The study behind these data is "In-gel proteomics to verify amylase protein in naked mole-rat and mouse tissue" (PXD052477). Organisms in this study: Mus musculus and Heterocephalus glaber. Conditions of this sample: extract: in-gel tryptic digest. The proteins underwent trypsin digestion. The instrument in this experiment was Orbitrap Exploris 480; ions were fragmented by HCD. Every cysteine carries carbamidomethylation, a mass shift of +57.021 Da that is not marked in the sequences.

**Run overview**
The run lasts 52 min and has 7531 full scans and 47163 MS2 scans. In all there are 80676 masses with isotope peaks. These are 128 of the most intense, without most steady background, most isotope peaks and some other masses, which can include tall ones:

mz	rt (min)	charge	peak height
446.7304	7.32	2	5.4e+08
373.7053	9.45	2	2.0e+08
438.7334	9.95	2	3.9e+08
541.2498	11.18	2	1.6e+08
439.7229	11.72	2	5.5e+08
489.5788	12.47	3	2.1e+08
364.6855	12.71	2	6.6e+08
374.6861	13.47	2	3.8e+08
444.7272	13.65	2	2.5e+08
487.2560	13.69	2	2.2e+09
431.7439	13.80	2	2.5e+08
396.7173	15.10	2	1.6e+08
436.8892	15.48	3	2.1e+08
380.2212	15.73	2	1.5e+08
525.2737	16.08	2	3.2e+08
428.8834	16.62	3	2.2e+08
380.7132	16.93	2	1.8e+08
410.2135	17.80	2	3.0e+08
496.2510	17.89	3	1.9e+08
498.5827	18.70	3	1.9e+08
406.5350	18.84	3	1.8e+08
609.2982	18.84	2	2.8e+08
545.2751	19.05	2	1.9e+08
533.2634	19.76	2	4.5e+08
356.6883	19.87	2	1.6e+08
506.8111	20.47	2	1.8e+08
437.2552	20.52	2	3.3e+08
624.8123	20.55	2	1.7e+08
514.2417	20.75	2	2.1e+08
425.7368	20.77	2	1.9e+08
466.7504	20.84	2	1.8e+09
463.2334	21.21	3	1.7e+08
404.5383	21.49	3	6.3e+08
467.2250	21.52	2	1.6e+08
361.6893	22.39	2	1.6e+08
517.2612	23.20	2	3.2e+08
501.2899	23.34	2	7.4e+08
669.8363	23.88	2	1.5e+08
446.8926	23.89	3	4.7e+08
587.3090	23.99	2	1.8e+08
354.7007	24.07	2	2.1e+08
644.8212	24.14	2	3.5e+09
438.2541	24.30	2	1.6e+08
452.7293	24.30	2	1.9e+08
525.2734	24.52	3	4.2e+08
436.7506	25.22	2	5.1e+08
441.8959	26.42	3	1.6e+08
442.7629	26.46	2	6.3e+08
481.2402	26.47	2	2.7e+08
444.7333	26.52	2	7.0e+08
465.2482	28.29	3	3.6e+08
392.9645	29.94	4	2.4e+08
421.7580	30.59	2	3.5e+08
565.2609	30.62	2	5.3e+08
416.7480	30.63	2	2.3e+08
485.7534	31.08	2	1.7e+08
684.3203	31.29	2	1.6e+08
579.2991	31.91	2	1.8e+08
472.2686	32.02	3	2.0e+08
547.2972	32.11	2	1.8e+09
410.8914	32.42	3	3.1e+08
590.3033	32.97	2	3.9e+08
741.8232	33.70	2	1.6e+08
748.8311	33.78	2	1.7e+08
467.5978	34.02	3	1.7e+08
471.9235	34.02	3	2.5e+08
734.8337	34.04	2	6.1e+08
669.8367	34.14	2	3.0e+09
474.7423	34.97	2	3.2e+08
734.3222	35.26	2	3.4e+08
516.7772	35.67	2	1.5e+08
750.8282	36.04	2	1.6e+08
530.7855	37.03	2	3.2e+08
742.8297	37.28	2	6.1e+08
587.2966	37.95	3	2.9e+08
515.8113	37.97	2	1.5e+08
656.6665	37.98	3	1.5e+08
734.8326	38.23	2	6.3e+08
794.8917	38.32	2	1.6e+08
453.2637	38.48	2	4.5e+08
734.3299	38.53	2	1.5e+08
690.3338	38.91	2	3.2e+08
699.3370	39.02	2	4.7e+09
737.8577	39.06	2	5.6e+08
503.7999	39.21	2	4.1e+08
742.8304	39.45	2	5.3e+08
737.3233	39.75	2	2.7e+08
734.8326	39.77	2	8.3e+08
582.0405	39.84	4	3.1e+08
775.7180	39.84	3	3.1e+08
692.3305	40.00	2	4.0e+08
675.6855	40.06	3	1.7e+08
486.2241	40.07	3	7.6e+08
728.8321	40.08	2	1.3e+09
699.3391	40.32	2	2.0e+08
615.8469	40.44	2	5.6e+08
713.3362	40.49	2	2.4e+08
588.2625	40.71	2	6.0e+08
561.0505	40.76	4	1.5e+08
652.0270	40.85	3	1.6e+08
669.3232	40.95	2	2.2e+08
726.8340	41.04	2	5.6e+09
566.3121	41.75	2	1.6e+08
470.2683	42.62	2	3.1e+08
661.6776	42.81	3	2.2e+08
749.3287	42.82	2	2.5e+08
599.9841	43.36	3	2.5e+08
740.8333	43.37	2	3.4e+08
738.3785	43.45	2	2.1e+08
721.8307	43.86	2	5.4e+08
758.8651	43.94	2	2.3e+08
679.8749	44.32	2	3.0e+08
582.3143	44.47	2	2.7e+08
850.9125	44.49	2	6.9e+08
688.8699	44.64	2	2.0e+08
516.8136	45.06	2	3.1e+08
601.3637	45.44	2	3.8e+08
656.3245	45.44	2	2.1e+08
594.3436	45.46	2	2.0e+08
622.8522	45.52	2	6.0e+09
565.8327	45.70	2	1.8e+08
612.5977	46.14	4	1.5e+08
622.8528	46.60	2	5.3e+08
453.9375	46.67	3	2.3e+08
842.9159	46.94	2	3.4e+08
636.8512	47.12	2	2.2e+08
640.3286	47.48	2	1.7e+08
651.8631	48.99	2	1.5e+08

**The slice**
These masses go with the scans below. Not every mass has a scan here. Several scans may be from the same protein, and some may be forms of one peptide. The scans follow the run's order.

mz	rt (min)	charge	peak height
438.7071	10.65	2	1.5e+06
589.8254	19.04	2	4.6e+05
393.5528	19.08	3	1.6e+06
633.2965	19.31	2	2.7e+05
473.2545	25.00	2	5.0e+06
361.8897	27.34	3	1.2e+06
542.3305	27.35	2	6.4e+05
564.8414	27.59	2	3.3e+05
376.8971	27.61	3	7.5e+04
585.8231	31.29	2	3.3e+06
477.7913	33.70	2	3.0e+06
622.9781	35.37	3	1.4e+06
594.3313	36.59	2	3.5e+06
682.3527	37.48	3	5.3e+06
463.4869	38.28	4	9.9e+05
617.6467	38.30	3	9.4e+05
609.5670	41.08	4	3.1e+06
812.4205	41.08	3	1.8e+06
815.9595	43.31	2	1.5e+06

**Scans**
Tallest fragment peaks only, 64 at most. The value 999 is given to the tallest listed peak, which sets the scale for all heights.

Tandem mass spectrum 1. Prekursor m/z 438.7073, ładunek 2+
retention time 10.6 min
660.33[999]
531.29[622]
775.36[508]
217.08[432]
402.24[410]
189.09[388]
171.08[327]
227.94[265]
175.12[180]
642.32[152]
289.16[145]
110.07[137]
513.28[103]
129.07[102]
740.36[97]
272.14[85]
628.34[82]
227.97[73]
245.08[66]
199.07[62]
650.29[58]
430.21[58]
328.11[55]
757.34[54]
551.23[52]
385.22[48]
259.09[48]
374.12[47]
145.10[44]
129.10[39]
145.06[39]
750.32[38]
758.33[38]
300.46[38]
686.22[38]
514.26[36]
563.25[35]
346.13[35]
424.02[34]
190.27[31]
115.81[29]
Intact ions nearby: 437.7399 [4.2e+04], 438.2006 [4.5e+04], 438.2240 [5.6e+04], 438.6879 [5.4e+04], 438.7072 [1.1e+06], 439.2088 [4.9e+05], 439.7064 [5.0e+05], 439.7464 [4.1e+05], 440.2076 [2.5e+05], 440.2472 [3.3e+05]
Fragment matches:
175.12 → y1 +R
289.16 → y2 +N
402.24 → y3 +I
531.29 → y4 +E
660.33 → y5 +E
775.36 → y6 +D
217.08 → b2 +TD
346.13 → b3 +E
272.14 → y2-NH3
385.22 → y3-NH3
513.28 → y4-H2O
514.26 → y4-NH3
642.32 → y5-H2O
757.34 → y6-H2O
758.33 → y6-NH3
199.07 → b2-H2O
328.11 → b3-H2O
189.09 → a2
245.08 → DE internal
259.09 → EE internal
374.12 → DEE internal
Putative peptide: TDEEINR
Probability correct: 99%
From: C-1-tetrahydrofolate synthase, cytoplasmic (MTHFD1, A0A0P6K8T9, Heterocephalus glaber)

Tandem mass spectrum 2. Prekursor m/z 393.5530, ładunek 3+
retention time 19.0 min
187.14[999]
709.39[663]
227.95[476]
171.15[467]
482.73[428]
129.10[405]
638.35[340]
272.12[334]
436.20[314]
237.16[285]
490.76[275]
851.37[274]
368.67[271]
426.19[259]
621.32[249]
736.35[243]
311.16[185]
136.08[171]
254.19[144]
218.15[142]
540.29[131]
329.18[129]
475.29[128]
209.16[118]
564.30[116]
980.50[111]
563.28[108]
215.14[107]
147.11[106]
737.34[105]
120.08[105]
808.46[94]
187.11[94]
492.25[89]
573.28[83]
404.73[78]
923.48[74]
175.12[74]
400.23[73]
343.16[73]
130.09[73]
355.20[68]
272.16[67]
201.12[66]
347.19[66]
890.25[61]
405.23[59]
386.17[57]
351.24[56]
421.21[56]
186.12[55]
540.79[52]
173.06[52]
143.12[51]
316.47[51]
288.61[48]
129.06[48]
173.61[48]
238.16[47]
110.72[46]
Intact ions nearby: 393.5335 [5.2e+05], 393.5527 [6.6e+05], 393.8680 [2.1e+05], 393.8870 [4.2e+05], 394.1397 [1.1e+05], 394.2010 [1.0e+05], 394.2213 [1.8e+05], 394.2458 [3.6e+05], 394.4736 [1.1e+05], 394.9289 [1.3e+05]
Fragment matches:
147.11 → y1 +K
218.15 → y2 +A
347.19 → y3 +E
475.29 → y4 +K
638.35 → y5 +Y
709.39 → y6 +A
355.20 → y6++
808.46 → y7 +V
404.73 → y7++
923.48 → y8 +D
980.50 → y9 +G
490.76 → y9++
540.29 → y10++ +V
129.10 → y1-H2O
130.09 → y1-NH3
201.12 → y2-NH3
329.18 → y3-H2O
238.16 → b3-H2O
171.15 → a2
272.12 → VGD internal
421.21 → YKE internal
136.08 → immonium Y
Putative peptide: VVGDVAYKEAK
Probability correct: 99%
From: C-1-tetrahydrofolate synthase, cytoplasmic (MTHFD1, A0A0P6K8T9, Heterocephalus glaber)

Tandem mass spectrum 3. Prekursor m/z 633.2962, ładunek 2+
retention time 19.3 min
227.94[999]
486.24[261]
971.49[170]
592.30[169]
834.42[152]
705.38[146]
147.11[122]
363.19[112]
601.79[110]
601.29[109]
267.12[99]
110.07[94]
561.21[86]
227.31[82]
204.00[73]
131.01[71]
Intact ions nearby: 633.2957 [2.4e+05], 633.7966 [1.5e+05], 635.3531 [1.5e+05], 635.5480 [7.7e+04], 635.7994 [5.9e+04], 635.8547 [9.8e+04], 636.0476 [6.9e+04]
Fragment matches:
147.11 → y1 +K
363.19 → y3 +TD
592.30 → y5 +TQ
705.38 → y6 +L
834.42 → y7 +E
971.49 → y8 +H
486.24 → y8++
561.21 → b4
267.12 → a2
601.29 → p-CH4SO++
110.07 → immonium H
601.79 → p-CH4SO++ 13C
Putative peptide: M[+15.9949]FHELTQTDK
Probability correct: 99%
From: C-1-tetrahydrofolate synthase, cytoplasmic (MTHFD1, A0A0P6K8T9, Heterocephalus glaber)

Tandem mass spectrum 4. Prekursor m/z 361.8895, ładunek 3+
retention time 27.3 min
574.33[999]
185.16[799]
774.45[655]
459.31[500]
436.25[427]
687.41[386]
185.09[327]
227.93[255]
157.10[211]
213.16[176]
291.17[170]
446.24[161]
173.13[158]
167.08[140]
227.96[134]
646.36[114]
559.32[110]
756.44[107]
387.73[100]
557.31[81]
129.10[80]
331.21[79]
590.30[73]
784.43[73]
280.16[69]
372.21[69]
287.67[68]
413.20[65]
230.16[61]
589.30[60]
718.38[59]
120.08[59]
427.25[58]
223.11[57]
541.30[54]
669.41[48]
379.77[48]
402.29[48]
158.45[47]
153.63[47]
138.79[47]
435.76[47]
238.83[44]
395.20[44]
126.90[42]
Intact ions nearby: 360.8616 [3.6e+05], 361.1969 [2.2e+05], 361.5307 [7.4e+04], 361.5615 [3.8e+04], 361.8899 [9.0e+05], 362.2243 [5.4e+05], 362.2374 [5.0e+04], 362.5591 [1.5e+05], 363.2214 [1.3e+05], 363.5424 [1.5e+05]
Fragment matches:
402.29 → y3 +VRK
459.31 → y4 +G
230.16 → y4++
574.33 → y5 +N[+0.9840]
287.67 → y5++
687.41 → y6 +I
774.45 → y7 +S
387.73 → y7++
436.25 → y8++ +P
291.17 → y8+++
213.16 → b2 +LV
129.10 → y1-H2O
557.31 → y5-NH3
756.44 → y7-H2O
427.25 → y8-H2O++
185.16 → a2
157.10 → GV internal
167.08 → PS-H2O internal
185.09 → PS internal
413.20 → PSIN[+0.9840] internal
Putative peptide: LVPSIN[+0.9840]GVRK
Probability correct: 99%
From: C-1-tetrahydrofolate synthase, cytoplasmic (MTHFD1, A0A0P6K8T9, Heterocephalus glaber)

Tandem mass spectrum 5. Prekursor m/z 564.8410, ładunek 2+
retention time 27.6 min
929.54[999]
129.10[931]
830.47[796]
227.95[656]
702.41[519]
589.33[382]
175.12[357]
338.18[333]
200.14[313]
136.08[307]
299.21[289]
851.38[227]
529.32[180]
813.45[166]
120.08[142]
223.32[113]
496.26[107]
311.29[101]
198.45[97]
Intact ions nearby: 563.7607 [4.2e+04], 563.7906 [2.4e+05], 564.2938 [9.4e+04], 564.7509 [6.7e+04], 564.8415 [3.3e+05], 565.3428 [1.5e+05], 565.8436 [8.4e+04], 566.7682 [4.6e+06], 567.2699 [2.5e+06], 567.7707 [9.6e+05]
Fragment matches:
175.12 → y1 +R
589.33 → y5
702.41 → y6 +L
830.47 → y7 +Q
929.54 → y8 +V
529.32 → y9++ +K
200.14 → b2 +AK
299.21 → b3 +V
813.45 → y7-NH3
Putative peptide: AKVQLSVVER
Probability correct: 99%
From: C-1-tetrahydrofolate synthase, cytoplasmic (MTHFD1, A0A0P6K8T9, Heterocephalus glaber)

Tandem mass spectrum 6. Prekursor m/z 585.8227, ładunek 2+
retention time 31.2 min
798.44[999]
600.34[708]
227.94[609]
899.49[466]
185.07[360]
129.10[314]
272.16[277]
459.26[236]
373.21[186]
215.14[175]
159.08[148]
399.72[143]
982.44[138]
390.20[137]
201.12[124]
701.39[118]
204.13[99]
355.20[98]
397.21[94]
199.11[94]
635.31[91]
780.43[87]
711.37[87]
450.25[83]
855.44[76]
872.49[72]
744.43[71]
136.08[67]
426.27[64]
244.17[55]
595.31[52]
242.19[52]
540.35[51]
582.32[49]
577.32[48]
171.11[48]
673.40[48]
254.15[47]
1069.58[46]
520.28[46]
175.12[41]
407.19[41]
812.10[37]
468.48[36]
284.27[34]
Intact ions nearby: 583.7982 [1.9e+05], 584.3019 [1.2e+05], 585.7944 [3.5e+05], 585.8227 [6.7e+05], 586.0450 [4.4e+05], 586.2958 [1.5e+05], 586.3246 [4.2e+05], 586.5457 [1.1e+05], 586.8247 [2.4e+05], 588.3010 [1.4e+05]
Fragment matches:
204.13 → y2 +GK
390.20 → y4 +GE
600.34 → y6 +PL
701.39 → y7 +T
798.44 → y8 +P
399.72 → y8++
899.49 → y9 +T
450.25 → y9++
1069.58 → y11 +GI
159.08 → b2 +TG
272.16 → b3 +I
373.21 → b4 +T
129.10 → y1-H2O
582.32 → y6-H2O
780.43 → y8-H2O
254.15 → b3-H2O
355.20 → b4-H2O
244.17 → a3
171.11 → GI internal
199.11 → TP internal
215.14 → IT internal
397.21 → TPTP internal
595.31 → PTPLGE internal
Putative peptide: TGITPTPLGEGK
Probability correct: 99%
From: C-1-tetrahydrofolate synthase, cytoplasmic (MTHFD1, A0A0P6K8T9, Heterocephalus glaber)

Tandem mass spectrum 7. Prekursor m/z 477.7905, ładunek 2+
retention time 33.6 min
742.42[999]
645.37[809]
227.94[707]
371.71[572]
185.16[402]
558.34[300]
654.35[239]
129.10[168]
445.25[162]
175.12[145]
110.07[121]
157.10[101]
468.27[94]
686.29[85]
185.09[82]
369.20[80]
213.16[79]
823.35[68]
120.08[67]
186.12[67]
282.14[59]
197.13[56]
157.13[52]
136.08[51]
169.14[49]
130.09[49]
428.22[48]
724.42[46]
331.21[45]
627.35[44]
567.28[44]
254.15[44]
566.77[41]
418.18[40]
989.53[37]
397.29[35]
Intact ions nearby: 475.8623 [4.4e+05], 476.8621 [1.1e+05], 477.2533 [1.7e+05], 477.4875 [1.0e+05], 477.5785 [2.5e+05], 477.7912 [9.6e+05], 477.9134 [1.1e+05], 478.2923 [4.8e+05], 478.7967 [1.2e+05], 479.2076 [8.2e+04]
Against scan 4, this peptide measures about 129.08 Da lighter. The peaks in common include that scan's b2. Shifted by that mass, divided by the ion's charge: scan 4's y5 to 445.25 (y4 here), y6 to 558.34 (y5 here), y7 to 645.37 (y6 here), y8++ to 371.71 (y7++ here).
Fragment matches:
175.12 → y1 +R
331.21 → y3 +GV
445.25 → y4 +N
558.34 → y5 +I
645.37 → y6 +S
742.42 → y7 +P
371.71 → y7++
213.16 → b2 +LV
428.22 → y4-NH3
627.35 → y6-H2O
185.16 → a2
129.10 → GV-CO internal
157.10 → GV internal
169.14 → VP-CO internal
185.09 → PS internal
197.13 → VP internal
Putative peptide: LVPSINGVR
Probability correct: 99%
From: C-1-tetrahydrofolate synthase, cytoplasmic (MTHFD1, A0A0P6K8T9, Heterocephalus glaber)

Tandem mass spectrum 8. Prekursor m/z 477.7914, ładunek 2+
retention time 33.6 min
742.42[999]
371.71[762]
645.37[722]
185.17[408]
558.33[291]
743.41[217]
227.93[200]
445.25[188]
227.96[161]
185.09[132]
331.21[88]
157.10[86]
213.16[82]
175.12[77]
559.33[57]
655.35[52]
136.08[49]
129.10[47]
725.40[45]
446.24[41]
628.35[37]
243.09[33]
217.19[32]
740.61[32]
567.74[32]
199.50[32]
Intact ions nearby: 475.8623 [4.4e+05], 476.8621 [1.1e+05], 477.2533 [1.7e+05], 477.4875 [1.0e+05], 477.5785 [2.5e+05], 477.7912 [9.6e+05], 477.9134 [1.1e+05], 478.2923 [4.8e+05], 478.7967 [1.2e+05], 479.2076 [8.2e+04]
Same precursor as scan 7 and at about the same time. The peaks in common include that scan's b2, y1, y3, y4, y5, y6, y7 and y7++.
Fragment matches:
175.12 → y1 +R
331.21 → y3 +GV
445.25 → y4 +N
558.33 → y5 +I
645.37 → y6 +S
742.42 → y7 +P
371.71 → y7++
213.16 → b2 +LV
725.40 → y7-NH3
185.17 → a2
129.10 → GV-CO internal
157.10 → GV internal
185.09 → PS internal
Putative peptide: LVPSINGVR
Probability correct: 99%
From: C-1-tetrahydrofolate synthase, cytoplasmic (MTHFD1, A0A0P6K8T9, Heterocephalus glaber)

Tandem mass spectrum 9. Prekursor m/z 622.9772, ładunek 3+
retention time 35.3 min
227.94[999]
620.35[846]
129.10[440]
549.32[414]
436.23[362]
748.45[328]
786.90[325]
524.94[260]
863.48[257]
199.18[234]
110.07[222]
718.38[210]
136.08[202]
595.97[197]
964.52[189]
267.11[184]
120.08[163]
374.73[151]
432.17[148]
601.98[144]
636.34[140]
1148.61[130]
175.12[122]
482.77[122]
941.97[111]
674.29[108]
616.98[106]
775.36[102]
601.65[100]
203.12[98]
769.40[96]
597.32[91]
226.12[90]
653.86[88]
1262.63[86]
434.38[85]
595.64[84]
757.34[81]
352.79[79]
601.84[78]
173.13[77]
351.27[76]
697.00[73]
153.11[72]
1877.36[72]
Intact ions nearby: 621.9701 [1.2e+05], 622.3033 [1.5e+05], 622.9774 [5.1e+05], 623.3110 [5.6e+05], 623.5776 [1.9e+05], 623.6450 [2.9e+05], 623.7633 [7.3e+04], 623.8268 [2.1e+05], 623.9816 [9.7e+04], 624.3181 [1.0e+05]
Relative to scan 3, the neutral mass is about 601.33 Da heavier. Shifted by that mass, divided by the ion's charge: scan 3's y1 to 748.45 (y6 here), y3 to 964.52 (y8 here), y8++ to 786.90 (y13++ here).
Fragment matches:
175.12 → y1 +R
436.23 → y3 +FN
549.32 → y4 +L
620.35 → y5 +A
748.45 → y6 +K
374.73 → y6++
863.48 → y7 +D
964.52 → y8 +T
482.77 → y8++
597.32 → y10++ +TQ
653.86 → y11++ +L
718.38 → y12++ +E
786.90 → y13++ +H
524.94 → y13+++
432.17 → b3 +M[+15.9949]FH
674.29 → b5 +EL
757.34 → b6-H2O
267.11 → a2
616.98 → p-H2O+++
110.07 → immonium H
120.08 → immonium F
Putative peptide: M[+15.9949]FHELTQTDKALFNR
Probability correct: 99%
From: C-1-tetrahydrofolate synthase, cytoplasmic (MTHFD1, A0A0P6K8T9, Heterocephalus glaber)

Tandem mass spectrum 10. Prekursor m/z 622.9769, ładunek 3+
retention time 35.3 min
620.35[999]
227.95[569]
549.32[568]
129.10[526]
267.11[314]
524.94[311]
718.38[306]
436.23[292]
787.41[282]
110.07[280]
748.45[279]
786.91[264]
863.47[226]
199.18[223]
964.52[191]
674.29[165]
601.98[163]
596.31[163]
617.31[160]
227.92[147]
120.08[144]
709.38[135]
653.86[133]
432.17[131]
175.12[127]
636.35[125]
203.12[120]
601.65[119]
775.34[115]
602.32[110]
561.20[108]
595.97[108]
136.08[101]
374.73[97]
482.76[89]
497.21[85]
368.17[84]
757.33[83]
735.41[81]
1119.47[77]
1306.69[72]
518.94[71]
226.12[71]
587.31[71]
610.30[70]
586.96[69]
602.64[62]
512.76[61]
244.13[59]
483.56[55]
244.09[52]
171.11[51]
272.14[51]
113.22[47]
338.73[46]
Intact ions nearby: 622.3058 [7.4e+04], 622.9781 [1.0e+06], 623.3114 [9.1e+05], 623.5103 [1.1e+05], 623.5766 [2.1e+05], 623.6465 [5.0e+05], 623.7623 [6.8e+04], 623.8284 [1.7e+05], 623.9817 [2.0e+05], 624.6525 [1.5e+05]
Same precursor as scan 9 and at about the same time. The peaks in common include scan 9's y6++, y7, y8, y8++, y11++, y12++, y13++ and y13+++.
Fragment matches:
175.12 → y1 +R
436.23 → y3 +FN
549.32 → y4 +L
620.35 → y5 +A
748.45 → y6 +K
374.73 → y6++
863.47 → y7 +D
964.52 → y8 +T
482.76 → y8++
653.86 → y11++ +LTQ
718.38 → y12++ +E
786.91 → y13++ +H
524.94 → y13+++
432.17 → b3 +M[+15.9949]FH
674.29 → b5 +EL
775.34 → b6 +T
1119.47 → b9 +QTD
272.14 → y2-NH3
709.38 → y12-H2O++
368.17 → b3-CH4SO
610.30 → b5-CH4SO
757.33 → b6-H2O
267.11 → a2
601.65 → p-CH4SO+++
244.13 → DK internal
110.07 → immonium H
120.08 → immonium F
601.98 → p-CH4SO+++ 13C
787.41 → y13++ 13C
Putative peptide: M[+15.9949]FHELTQTDKALFNR
Probability correct: 99%
From: C-1-tetrahydrofolate synthase, cytoplasmic (MTHFD1, A0A0P6K8T9, Heterocephalus glaber)

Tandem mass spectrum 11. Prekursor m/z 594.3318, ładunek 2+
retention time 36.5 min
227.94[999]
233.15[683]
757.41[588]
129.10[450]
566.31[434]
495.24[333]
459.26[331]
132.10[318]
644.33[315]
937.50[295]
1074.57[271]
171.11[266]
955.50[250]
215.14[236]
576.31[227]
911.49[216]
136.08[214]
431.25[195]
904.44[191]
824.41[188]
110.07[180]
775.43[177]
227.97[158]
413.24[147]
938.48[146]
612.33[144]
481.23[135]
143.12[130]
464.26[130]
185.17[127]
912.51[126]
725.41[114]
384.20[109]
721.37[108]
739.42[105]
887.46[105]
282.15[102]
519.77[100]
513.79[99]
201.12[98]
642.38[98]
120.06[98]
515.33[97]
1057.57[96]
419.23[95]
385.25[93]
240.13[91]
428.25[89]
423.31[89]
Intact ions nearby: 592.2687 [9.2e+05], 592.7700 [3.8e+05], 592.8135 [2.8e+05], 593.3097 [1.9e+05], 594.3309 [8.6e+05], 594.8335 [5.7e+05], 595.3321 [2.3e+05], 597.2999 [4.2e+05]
Fragment matches:
132.10 → y1 +L
233.15 → y2 +T
431.25 → y4 +PT
775.43 → y7 +KTD
1074.57 → y10 +GIE
171.11 → b2 +LG
413.24 → b4 +IE
642.38 → b6 +KT
757.41 → b7 +D
955.50 → b9 +PT
215.14 → y2-H2O
419.23 → b8-NH3++
937.50 → b9-H2O
938.48 → b9-NH3
519.77 → b10-H2O++
143.12 → a2
385.25 → a4
Putative peptide: LGIEKTDPTTL
Probability correct: 99%
From: C-1-tetrahydrofolate synthase, cytoplasmic (MTHFD1, A0A0P6K8T9, Heterocephalus glaber)

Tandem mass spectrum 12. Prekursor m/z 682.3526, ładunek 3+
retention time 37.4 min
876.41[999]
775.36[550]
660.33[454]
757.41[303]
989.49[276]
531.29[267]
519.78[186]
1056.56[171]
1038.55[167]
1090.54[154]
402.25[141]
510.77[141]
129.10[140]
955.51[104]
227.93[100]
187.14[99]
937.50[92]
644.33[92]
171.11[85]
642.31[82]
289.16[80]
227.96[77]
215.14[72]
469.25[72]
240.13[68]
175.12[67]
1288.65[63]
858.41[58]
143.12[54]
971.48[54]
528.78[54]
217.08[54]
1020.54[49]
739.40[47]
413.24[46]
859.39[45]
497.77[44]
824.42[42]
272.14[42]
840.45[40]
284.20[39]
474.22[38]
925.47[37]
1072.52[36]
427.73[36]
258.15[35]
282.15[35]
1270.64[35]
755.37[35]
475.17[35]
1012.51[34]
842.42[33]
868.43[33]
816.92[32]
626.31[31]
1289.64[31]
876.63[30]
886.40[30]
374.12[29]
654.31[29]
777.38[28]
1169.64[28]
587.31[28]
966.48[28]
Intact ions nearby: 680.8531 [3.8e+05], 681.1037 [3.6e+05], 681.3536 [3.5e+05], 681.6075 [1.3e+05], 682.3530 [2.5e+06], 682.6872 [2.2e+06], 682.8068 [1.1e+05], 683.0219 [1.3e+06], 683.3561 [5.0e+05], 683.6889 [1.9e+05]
Relative to scan 11, this peptide measures about 857.39 Da heavier. Recurring here: scan 11's b2, b4, b7 and b9. Moved by the same mass: scan 11's y1 to 989.49 (y8 here), y2 to 1090.54 (y9 here).
Fragment matches:
175.12 → y1 +R
289.16 → y2 +N
402.25 → y3 +I
531.29 → y4 +E
660.33 → y5 +E
775.36 → y6 +D
876.41 → y7 +T
989.49 → y8 +L
1090.54 → y9 +T
966.48 → y17++
171.11 → b2 +LG
284.20 → b3 +I
413.24 → b4 +E
757.41 → b7 +KTD
427.73 → b8++ +P
955.51 → b9 +T
1056.56 → b10 +T
528.78 → b10++
1169.64 → b11 +L
272.14 → y2-NH3
971.48 → y8-H2O
1072.52 → y9-H2O
1270.64 → y11-H2O
739.40 → b7-H2O
937.50 → b9-H2O
469.25 → b9-H2O++
1038.55 → b10-H2O
519.78 → b10-H2O++
143.12 → a2
187.14 → TL-CO internal
215.14 → TL internal
217.08 → TD internal
240.13 → EK-H2O internal
258.15 → EK internal
474.22 → EKTD internal
475.17 → TDEE internal
Putative peptide: LGIEKTDPTTLTDEEINR
Probability correct: 99%
From: C-1-tetrahydrofolate synthase, cytoplasmic (MTHFD1, A0A0P6K8T9, Heterocephalus glaber)

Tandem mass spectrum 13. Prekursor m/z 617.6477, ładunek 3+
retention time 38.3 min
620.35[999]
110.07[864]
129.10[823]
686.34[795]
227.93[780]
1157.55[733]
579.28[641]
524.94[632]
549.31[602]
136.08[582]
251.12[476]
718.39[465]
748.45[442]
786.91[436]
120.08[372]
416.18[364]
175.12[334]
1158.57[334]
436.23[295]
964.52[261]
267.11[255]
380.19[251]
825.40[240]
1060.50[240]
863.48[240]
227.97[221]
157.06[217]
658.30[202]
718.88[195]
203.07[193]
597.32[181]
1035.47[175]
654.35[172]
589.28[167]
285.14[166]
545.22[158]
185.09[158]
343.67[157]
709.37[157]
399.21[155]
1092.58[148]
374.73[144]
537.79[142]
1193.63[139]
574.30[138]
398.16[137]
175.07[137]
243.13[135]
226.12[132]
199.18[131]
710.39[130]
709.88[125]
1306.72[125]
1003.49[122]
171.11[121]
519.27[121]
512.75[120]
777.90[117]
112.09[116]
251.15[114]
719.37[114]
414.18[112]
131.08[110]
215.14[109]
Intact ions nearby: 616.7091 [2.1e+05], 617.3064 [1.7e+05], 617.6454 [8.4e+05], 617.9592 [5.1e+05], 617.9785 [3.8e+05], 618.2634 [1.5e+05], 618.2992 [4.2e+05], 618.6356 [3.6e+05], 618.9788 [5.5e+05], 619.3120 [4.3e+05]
Against scan 10, this peptide measures about 15.99 Da lighter. The peaks in common include that scan's y5, y6, y6++, y7, y8, y12++, y13++ and y13+++. Moved by the same mass: that scan's b3 to 416.18, b5 to 658.30.
Fragment matches:
175.12 → y1 +R
436.23 → y3 +FN
549.31 → y4 +L
620.35 → y5 +A
748.45 → y6 +K
374.73 → y6++
863.48 → y7 +D
964.52 → y8 +T
1092.58 → y9 +Q
1193.63 → y10 +T
597.32 → y10++
1306.72 → y11 +L
718.39 → y12++ +E
786.91 → y13++ +H
524.94 → y13+++
416.18 → b3 +MFH
545.22 → b4 +E
658.30 → b5 +L
537.79 → y9-H2O++
709.37 → y12-H2O++
777.90 → y13-H2O++
398.16 → b3-H2O
251.12 → a2
215.14 → LT internal
243.13 → EL internal
267.11 → HE internal
285.14 → FH internal
380.19 → HEL internal
414.18 → FHE internal
110.07 → immonium H
112.09 → immonium R-NH3
120.08 → immonium F
Putative peptide: MFHELTQTDKALFNR
Probability correct: 99%
From: C-1-tetrahydrofolate synthase, cytoplasmic (MTHFD1, A0A0P6K8T9, Heterocephalus glaber)

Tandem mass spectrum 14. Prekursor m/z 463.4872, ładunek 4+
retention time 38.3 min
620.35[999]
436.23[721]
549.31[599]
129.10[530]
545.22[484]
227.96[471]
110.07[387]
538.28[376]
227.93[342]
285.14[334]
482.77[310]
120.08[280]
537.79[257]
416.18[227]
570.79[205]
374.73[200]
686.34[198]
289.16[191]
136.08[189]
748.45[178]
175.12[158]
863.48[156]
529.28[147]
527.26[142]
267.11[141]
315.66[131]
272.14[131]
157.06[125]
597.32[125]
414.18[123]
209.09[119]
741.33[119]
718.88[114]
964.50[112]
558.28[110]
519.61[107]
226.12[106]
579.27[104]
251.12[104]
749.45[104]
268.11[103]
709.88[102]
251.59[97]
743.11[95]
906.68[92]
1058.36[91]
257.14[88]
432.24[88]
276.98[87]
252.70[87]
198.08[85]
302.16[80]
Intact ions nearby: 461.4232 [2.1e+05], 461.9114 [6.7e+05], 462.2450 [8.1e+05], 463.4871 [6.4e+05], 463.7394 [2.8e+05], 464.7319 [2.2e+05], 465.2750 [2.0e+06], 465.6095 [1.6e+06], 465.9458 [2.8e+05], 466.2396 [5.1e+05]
The same neutral mass as scan 13, in a different charge state and at about the same time. Shared peaks include scan 13's y1, y3, y4, y5, y6, y6++, y7 and y10++.
Fragment matches:
175.12 → y1 +R
289.16 → y2 +N
436.23 → y3 +F
549.31 → y4 +L
620.35 → y5 +A
748.45 → y6 +K
374.73 → y6++
863.48 → y7 +D
432.24 → y7++
482.77 → y8++ +T
597.32 → y10++ +TQ
416.18 → b3 +MFH
545.22 → b4 +E
272.14 → y2-NH3
302.16 → y5-NH3++
537.79 → y9-H2O++
538.28 → y9-NH3++
741.33 → b6-H2O
251.12 → a2
257.14 → FH-CO internal
267.11 → HE internal
285.14 → FH internal
414.18 → FHE internal
527.26 → FHEL internal
110.07 → immonium H
120.08 → immonium F
Putative peptide: MFHELTQTDKALFNR
Probability correct: 99%
From: C-1-tetrahydrofolate synthase, cytoplasmic (MTHFD1, A0A0P6K8T9, Heterocephalus glaber)

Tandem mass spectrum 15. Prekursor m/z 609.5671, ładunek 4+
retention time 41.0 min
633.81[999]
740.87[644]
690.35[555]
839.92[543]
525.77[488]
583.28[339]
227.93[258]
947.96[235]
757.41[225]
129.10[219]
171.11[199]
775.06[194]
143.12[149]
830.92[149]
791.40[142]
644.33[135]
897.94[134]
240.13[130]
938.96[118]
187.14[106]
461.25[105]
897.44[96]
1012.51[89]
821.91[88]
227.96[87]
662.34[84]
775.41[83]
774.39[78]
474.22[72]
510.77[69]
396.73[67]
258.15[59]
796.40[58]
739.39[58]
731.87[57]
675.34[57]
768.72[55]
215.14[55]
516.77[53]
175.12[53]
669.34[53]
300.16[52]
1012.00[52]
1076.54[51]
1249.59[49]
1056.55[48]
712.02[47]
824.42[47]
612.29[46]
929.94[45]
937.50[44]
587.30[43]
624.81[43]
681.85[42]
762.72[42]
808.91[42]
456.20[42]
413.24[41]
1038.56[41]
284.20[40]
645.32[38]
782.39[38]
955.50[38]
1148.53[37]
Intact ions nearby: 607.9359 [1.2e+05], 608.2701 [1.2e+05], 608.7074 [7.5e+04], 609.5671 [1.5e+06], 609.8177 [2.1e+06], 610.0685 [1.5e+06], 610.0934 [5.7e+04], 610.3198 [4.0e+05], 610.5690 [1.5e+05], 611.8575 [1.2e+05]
Against scan 12, the neutral mass is about 390.20 Da heavier. The peaks in common include that scan's b2, b3, b4, b7, b9, b10 and y1.
Fragment matches:
175.12 → y1 +R
396.73 → y6++
461.25 → y7++ +E
525.77 → y8++ +E
583.28 → y9++ +D
633.81 → y10++ +T
690.35 → y11++ +L
740.87 → y12++ +T
791.40 → y13++ +T
839.92 → y14++ +P
897.44 → y15++ +D
947.96 → y16++ +T
1076.54 → y18++ +EK
171.11 → b2 +LG
284.20 → b3 +I
413.24 → b4 +E
757.41 → b7 +KTD
955.50 → b9 +PT
1056.55 → b10 +T
662.34 → y5-NH3
516.77 → y8-H2O++
1148.53 → y9-NH3
1249.59 → y10-NH3
624.81 → y10-H2O++
731.87 → y12-H2O++
782.39 → y13-H2O++
830.92 → y14-H2O++
938.96 → y16-H2O++
739.39 → b7-H2O
937.50 → b9-H2O
143.12 → a2
187.14 → TL-CO internal
215.14 → TL internal
240.13 → EK-H2O internal
258.15 → EK internal
300.16 → GIE internal
474.22 → EKTD internal
897.94 → y15++ 13C
Putative peptide: LGIEKTDPTTLTDEEINRFSR
Probability correct: 99%
From: C-1-tetrahydrofolate synthase, cytoplasmic (MTHFD1, A0A0P6K8T9, Heterocephalus glaber)

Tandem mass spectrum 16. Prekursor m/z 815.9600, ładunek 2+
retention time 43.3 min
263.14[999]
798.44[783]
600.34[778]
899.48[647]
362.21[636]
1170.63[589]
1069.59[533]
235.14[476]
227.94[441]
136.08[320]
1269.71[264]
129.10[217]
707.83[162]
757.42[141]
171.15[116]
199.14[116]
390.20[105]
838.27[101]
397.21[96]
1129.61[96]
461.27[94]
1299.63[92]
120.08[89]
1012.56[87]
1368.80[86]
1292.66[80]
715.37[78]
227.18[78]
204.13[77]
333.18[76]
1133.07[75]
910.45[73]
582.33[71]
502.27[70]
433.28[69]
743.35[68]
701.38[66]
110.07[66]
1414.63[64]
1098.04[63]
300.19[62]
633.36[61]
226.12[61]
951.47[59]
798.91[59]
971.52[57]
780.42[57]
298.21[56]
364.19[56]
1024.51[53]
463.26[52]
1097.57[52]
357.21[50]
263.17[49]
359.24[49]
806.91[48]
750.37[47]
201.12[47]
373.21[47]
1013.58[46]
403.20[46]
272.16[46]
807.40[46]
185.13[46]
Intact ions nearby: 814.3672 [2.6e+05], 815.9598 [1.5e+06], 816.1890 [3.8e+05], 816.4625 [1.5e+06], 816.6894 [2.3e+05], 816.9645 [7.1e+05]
Relative to scan 6, this peptide measures about 460.27 Da heavier. Shared peaks include that scan's y2, y4, y6, y7, y8, y9 and y11.
Fragment matches:
204.13 → y2 +GK
333.18 → y3 +E
390.20 → y4 +G
600.34 → y6 +PL
701.38 → y7 +T
798.44 → y8 +P
899.48 → y9 +T
1012.56 → y10 +I
1069.59 → y11 +G
1170.63 → y12 +T
1269.71 → y13 +V
263.14 → b2 +YV
362.21 → b3 +V
461.27 → b4 +V
129.10 → y1-H2O
582.33 → y6-H2O
780.42 → y8-H2O
1013.58 → b10-H2O
235.14 → a2
433.28 → a4
171.15 → VV-CO internal
199.14 → VV internal
201.12 → VT internal
272.16 → TGI internal
298.21 → VVV internal
300.19 → VVT internal
357.21 → VVTG internal
373.21 → TGIT internal
397.21 → TPTP internal
136.08 → immonium Y
Putative peptide: YVVVTGITPTPLGEGK
Probability correct: 99%
From: C-1-tetrahydrofolate synthase, cytoplasmic (MTHFD1, A0A0P6K8T9, Heterocephalus glaber)

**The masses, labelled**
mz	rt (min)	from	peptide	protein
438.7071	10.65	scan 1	TDEEINR	MTHFD1
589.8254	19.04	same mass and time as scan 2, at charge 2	VVGDVAYKEAK	MTHFD1
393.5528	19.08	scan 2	VVGDVAYKEAK	MTHFD1
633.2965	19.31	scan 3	M[+15.9949]FHELTQTDK	MTHFD1
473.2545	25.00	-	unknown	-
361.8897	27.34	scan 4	LVPSIN[+0.9840]GVRK	MTHFD1
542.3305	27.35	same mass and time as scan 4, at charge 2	LVPSIN[+0.9840]GVRK	MTHFD1
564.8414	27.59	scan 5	AKVQLSVVER	MTHFD1
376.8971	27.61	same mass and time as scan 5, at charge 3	AKVQLSVVER	MTHFD1
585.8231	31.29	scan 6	TGITPTPLGEGK	MTHFD1
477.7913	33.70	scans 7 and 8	LVPSINGVR	MTHFD1
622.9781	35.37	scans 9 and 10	M[+15.9949]FHELTQTDKALFNR	MTHFD1
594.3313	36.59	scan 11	LGIEKTDPTTL	MTHFD1
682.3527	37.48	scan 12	LGIEKTDPTTLTDEEINR	MTHFD1
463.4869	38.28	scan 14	MFHELTQTDKALFNR	MTHFD1
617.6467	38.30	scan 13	MFHELTQTDKALFNR	MTHFD1
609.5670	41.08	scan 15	LGIEKTDPTTLTDEEINRFSR	MTHFD1
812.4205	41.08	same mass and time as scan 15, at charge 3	LGIEKTDPTTLTDEEINRFSR	MTHFD1
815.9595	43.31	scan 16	YVVVTGITPTPLGEGK	MTHFD1

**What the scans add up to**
- Scans 1, 2, 3, 4, 5, 6, 7, 8, 9, 10, 11, 12, 13, 14, 15 and 16: 12 peptides of C-1-tetrahydrofolate synthase, cytoplasmic (MTHFD1, A0A0P6K8T9, Heterocephalus glaber). These scans cover residues 252-262, 353-362, 371-386, 464-488 and 500-520 of its 935 residues.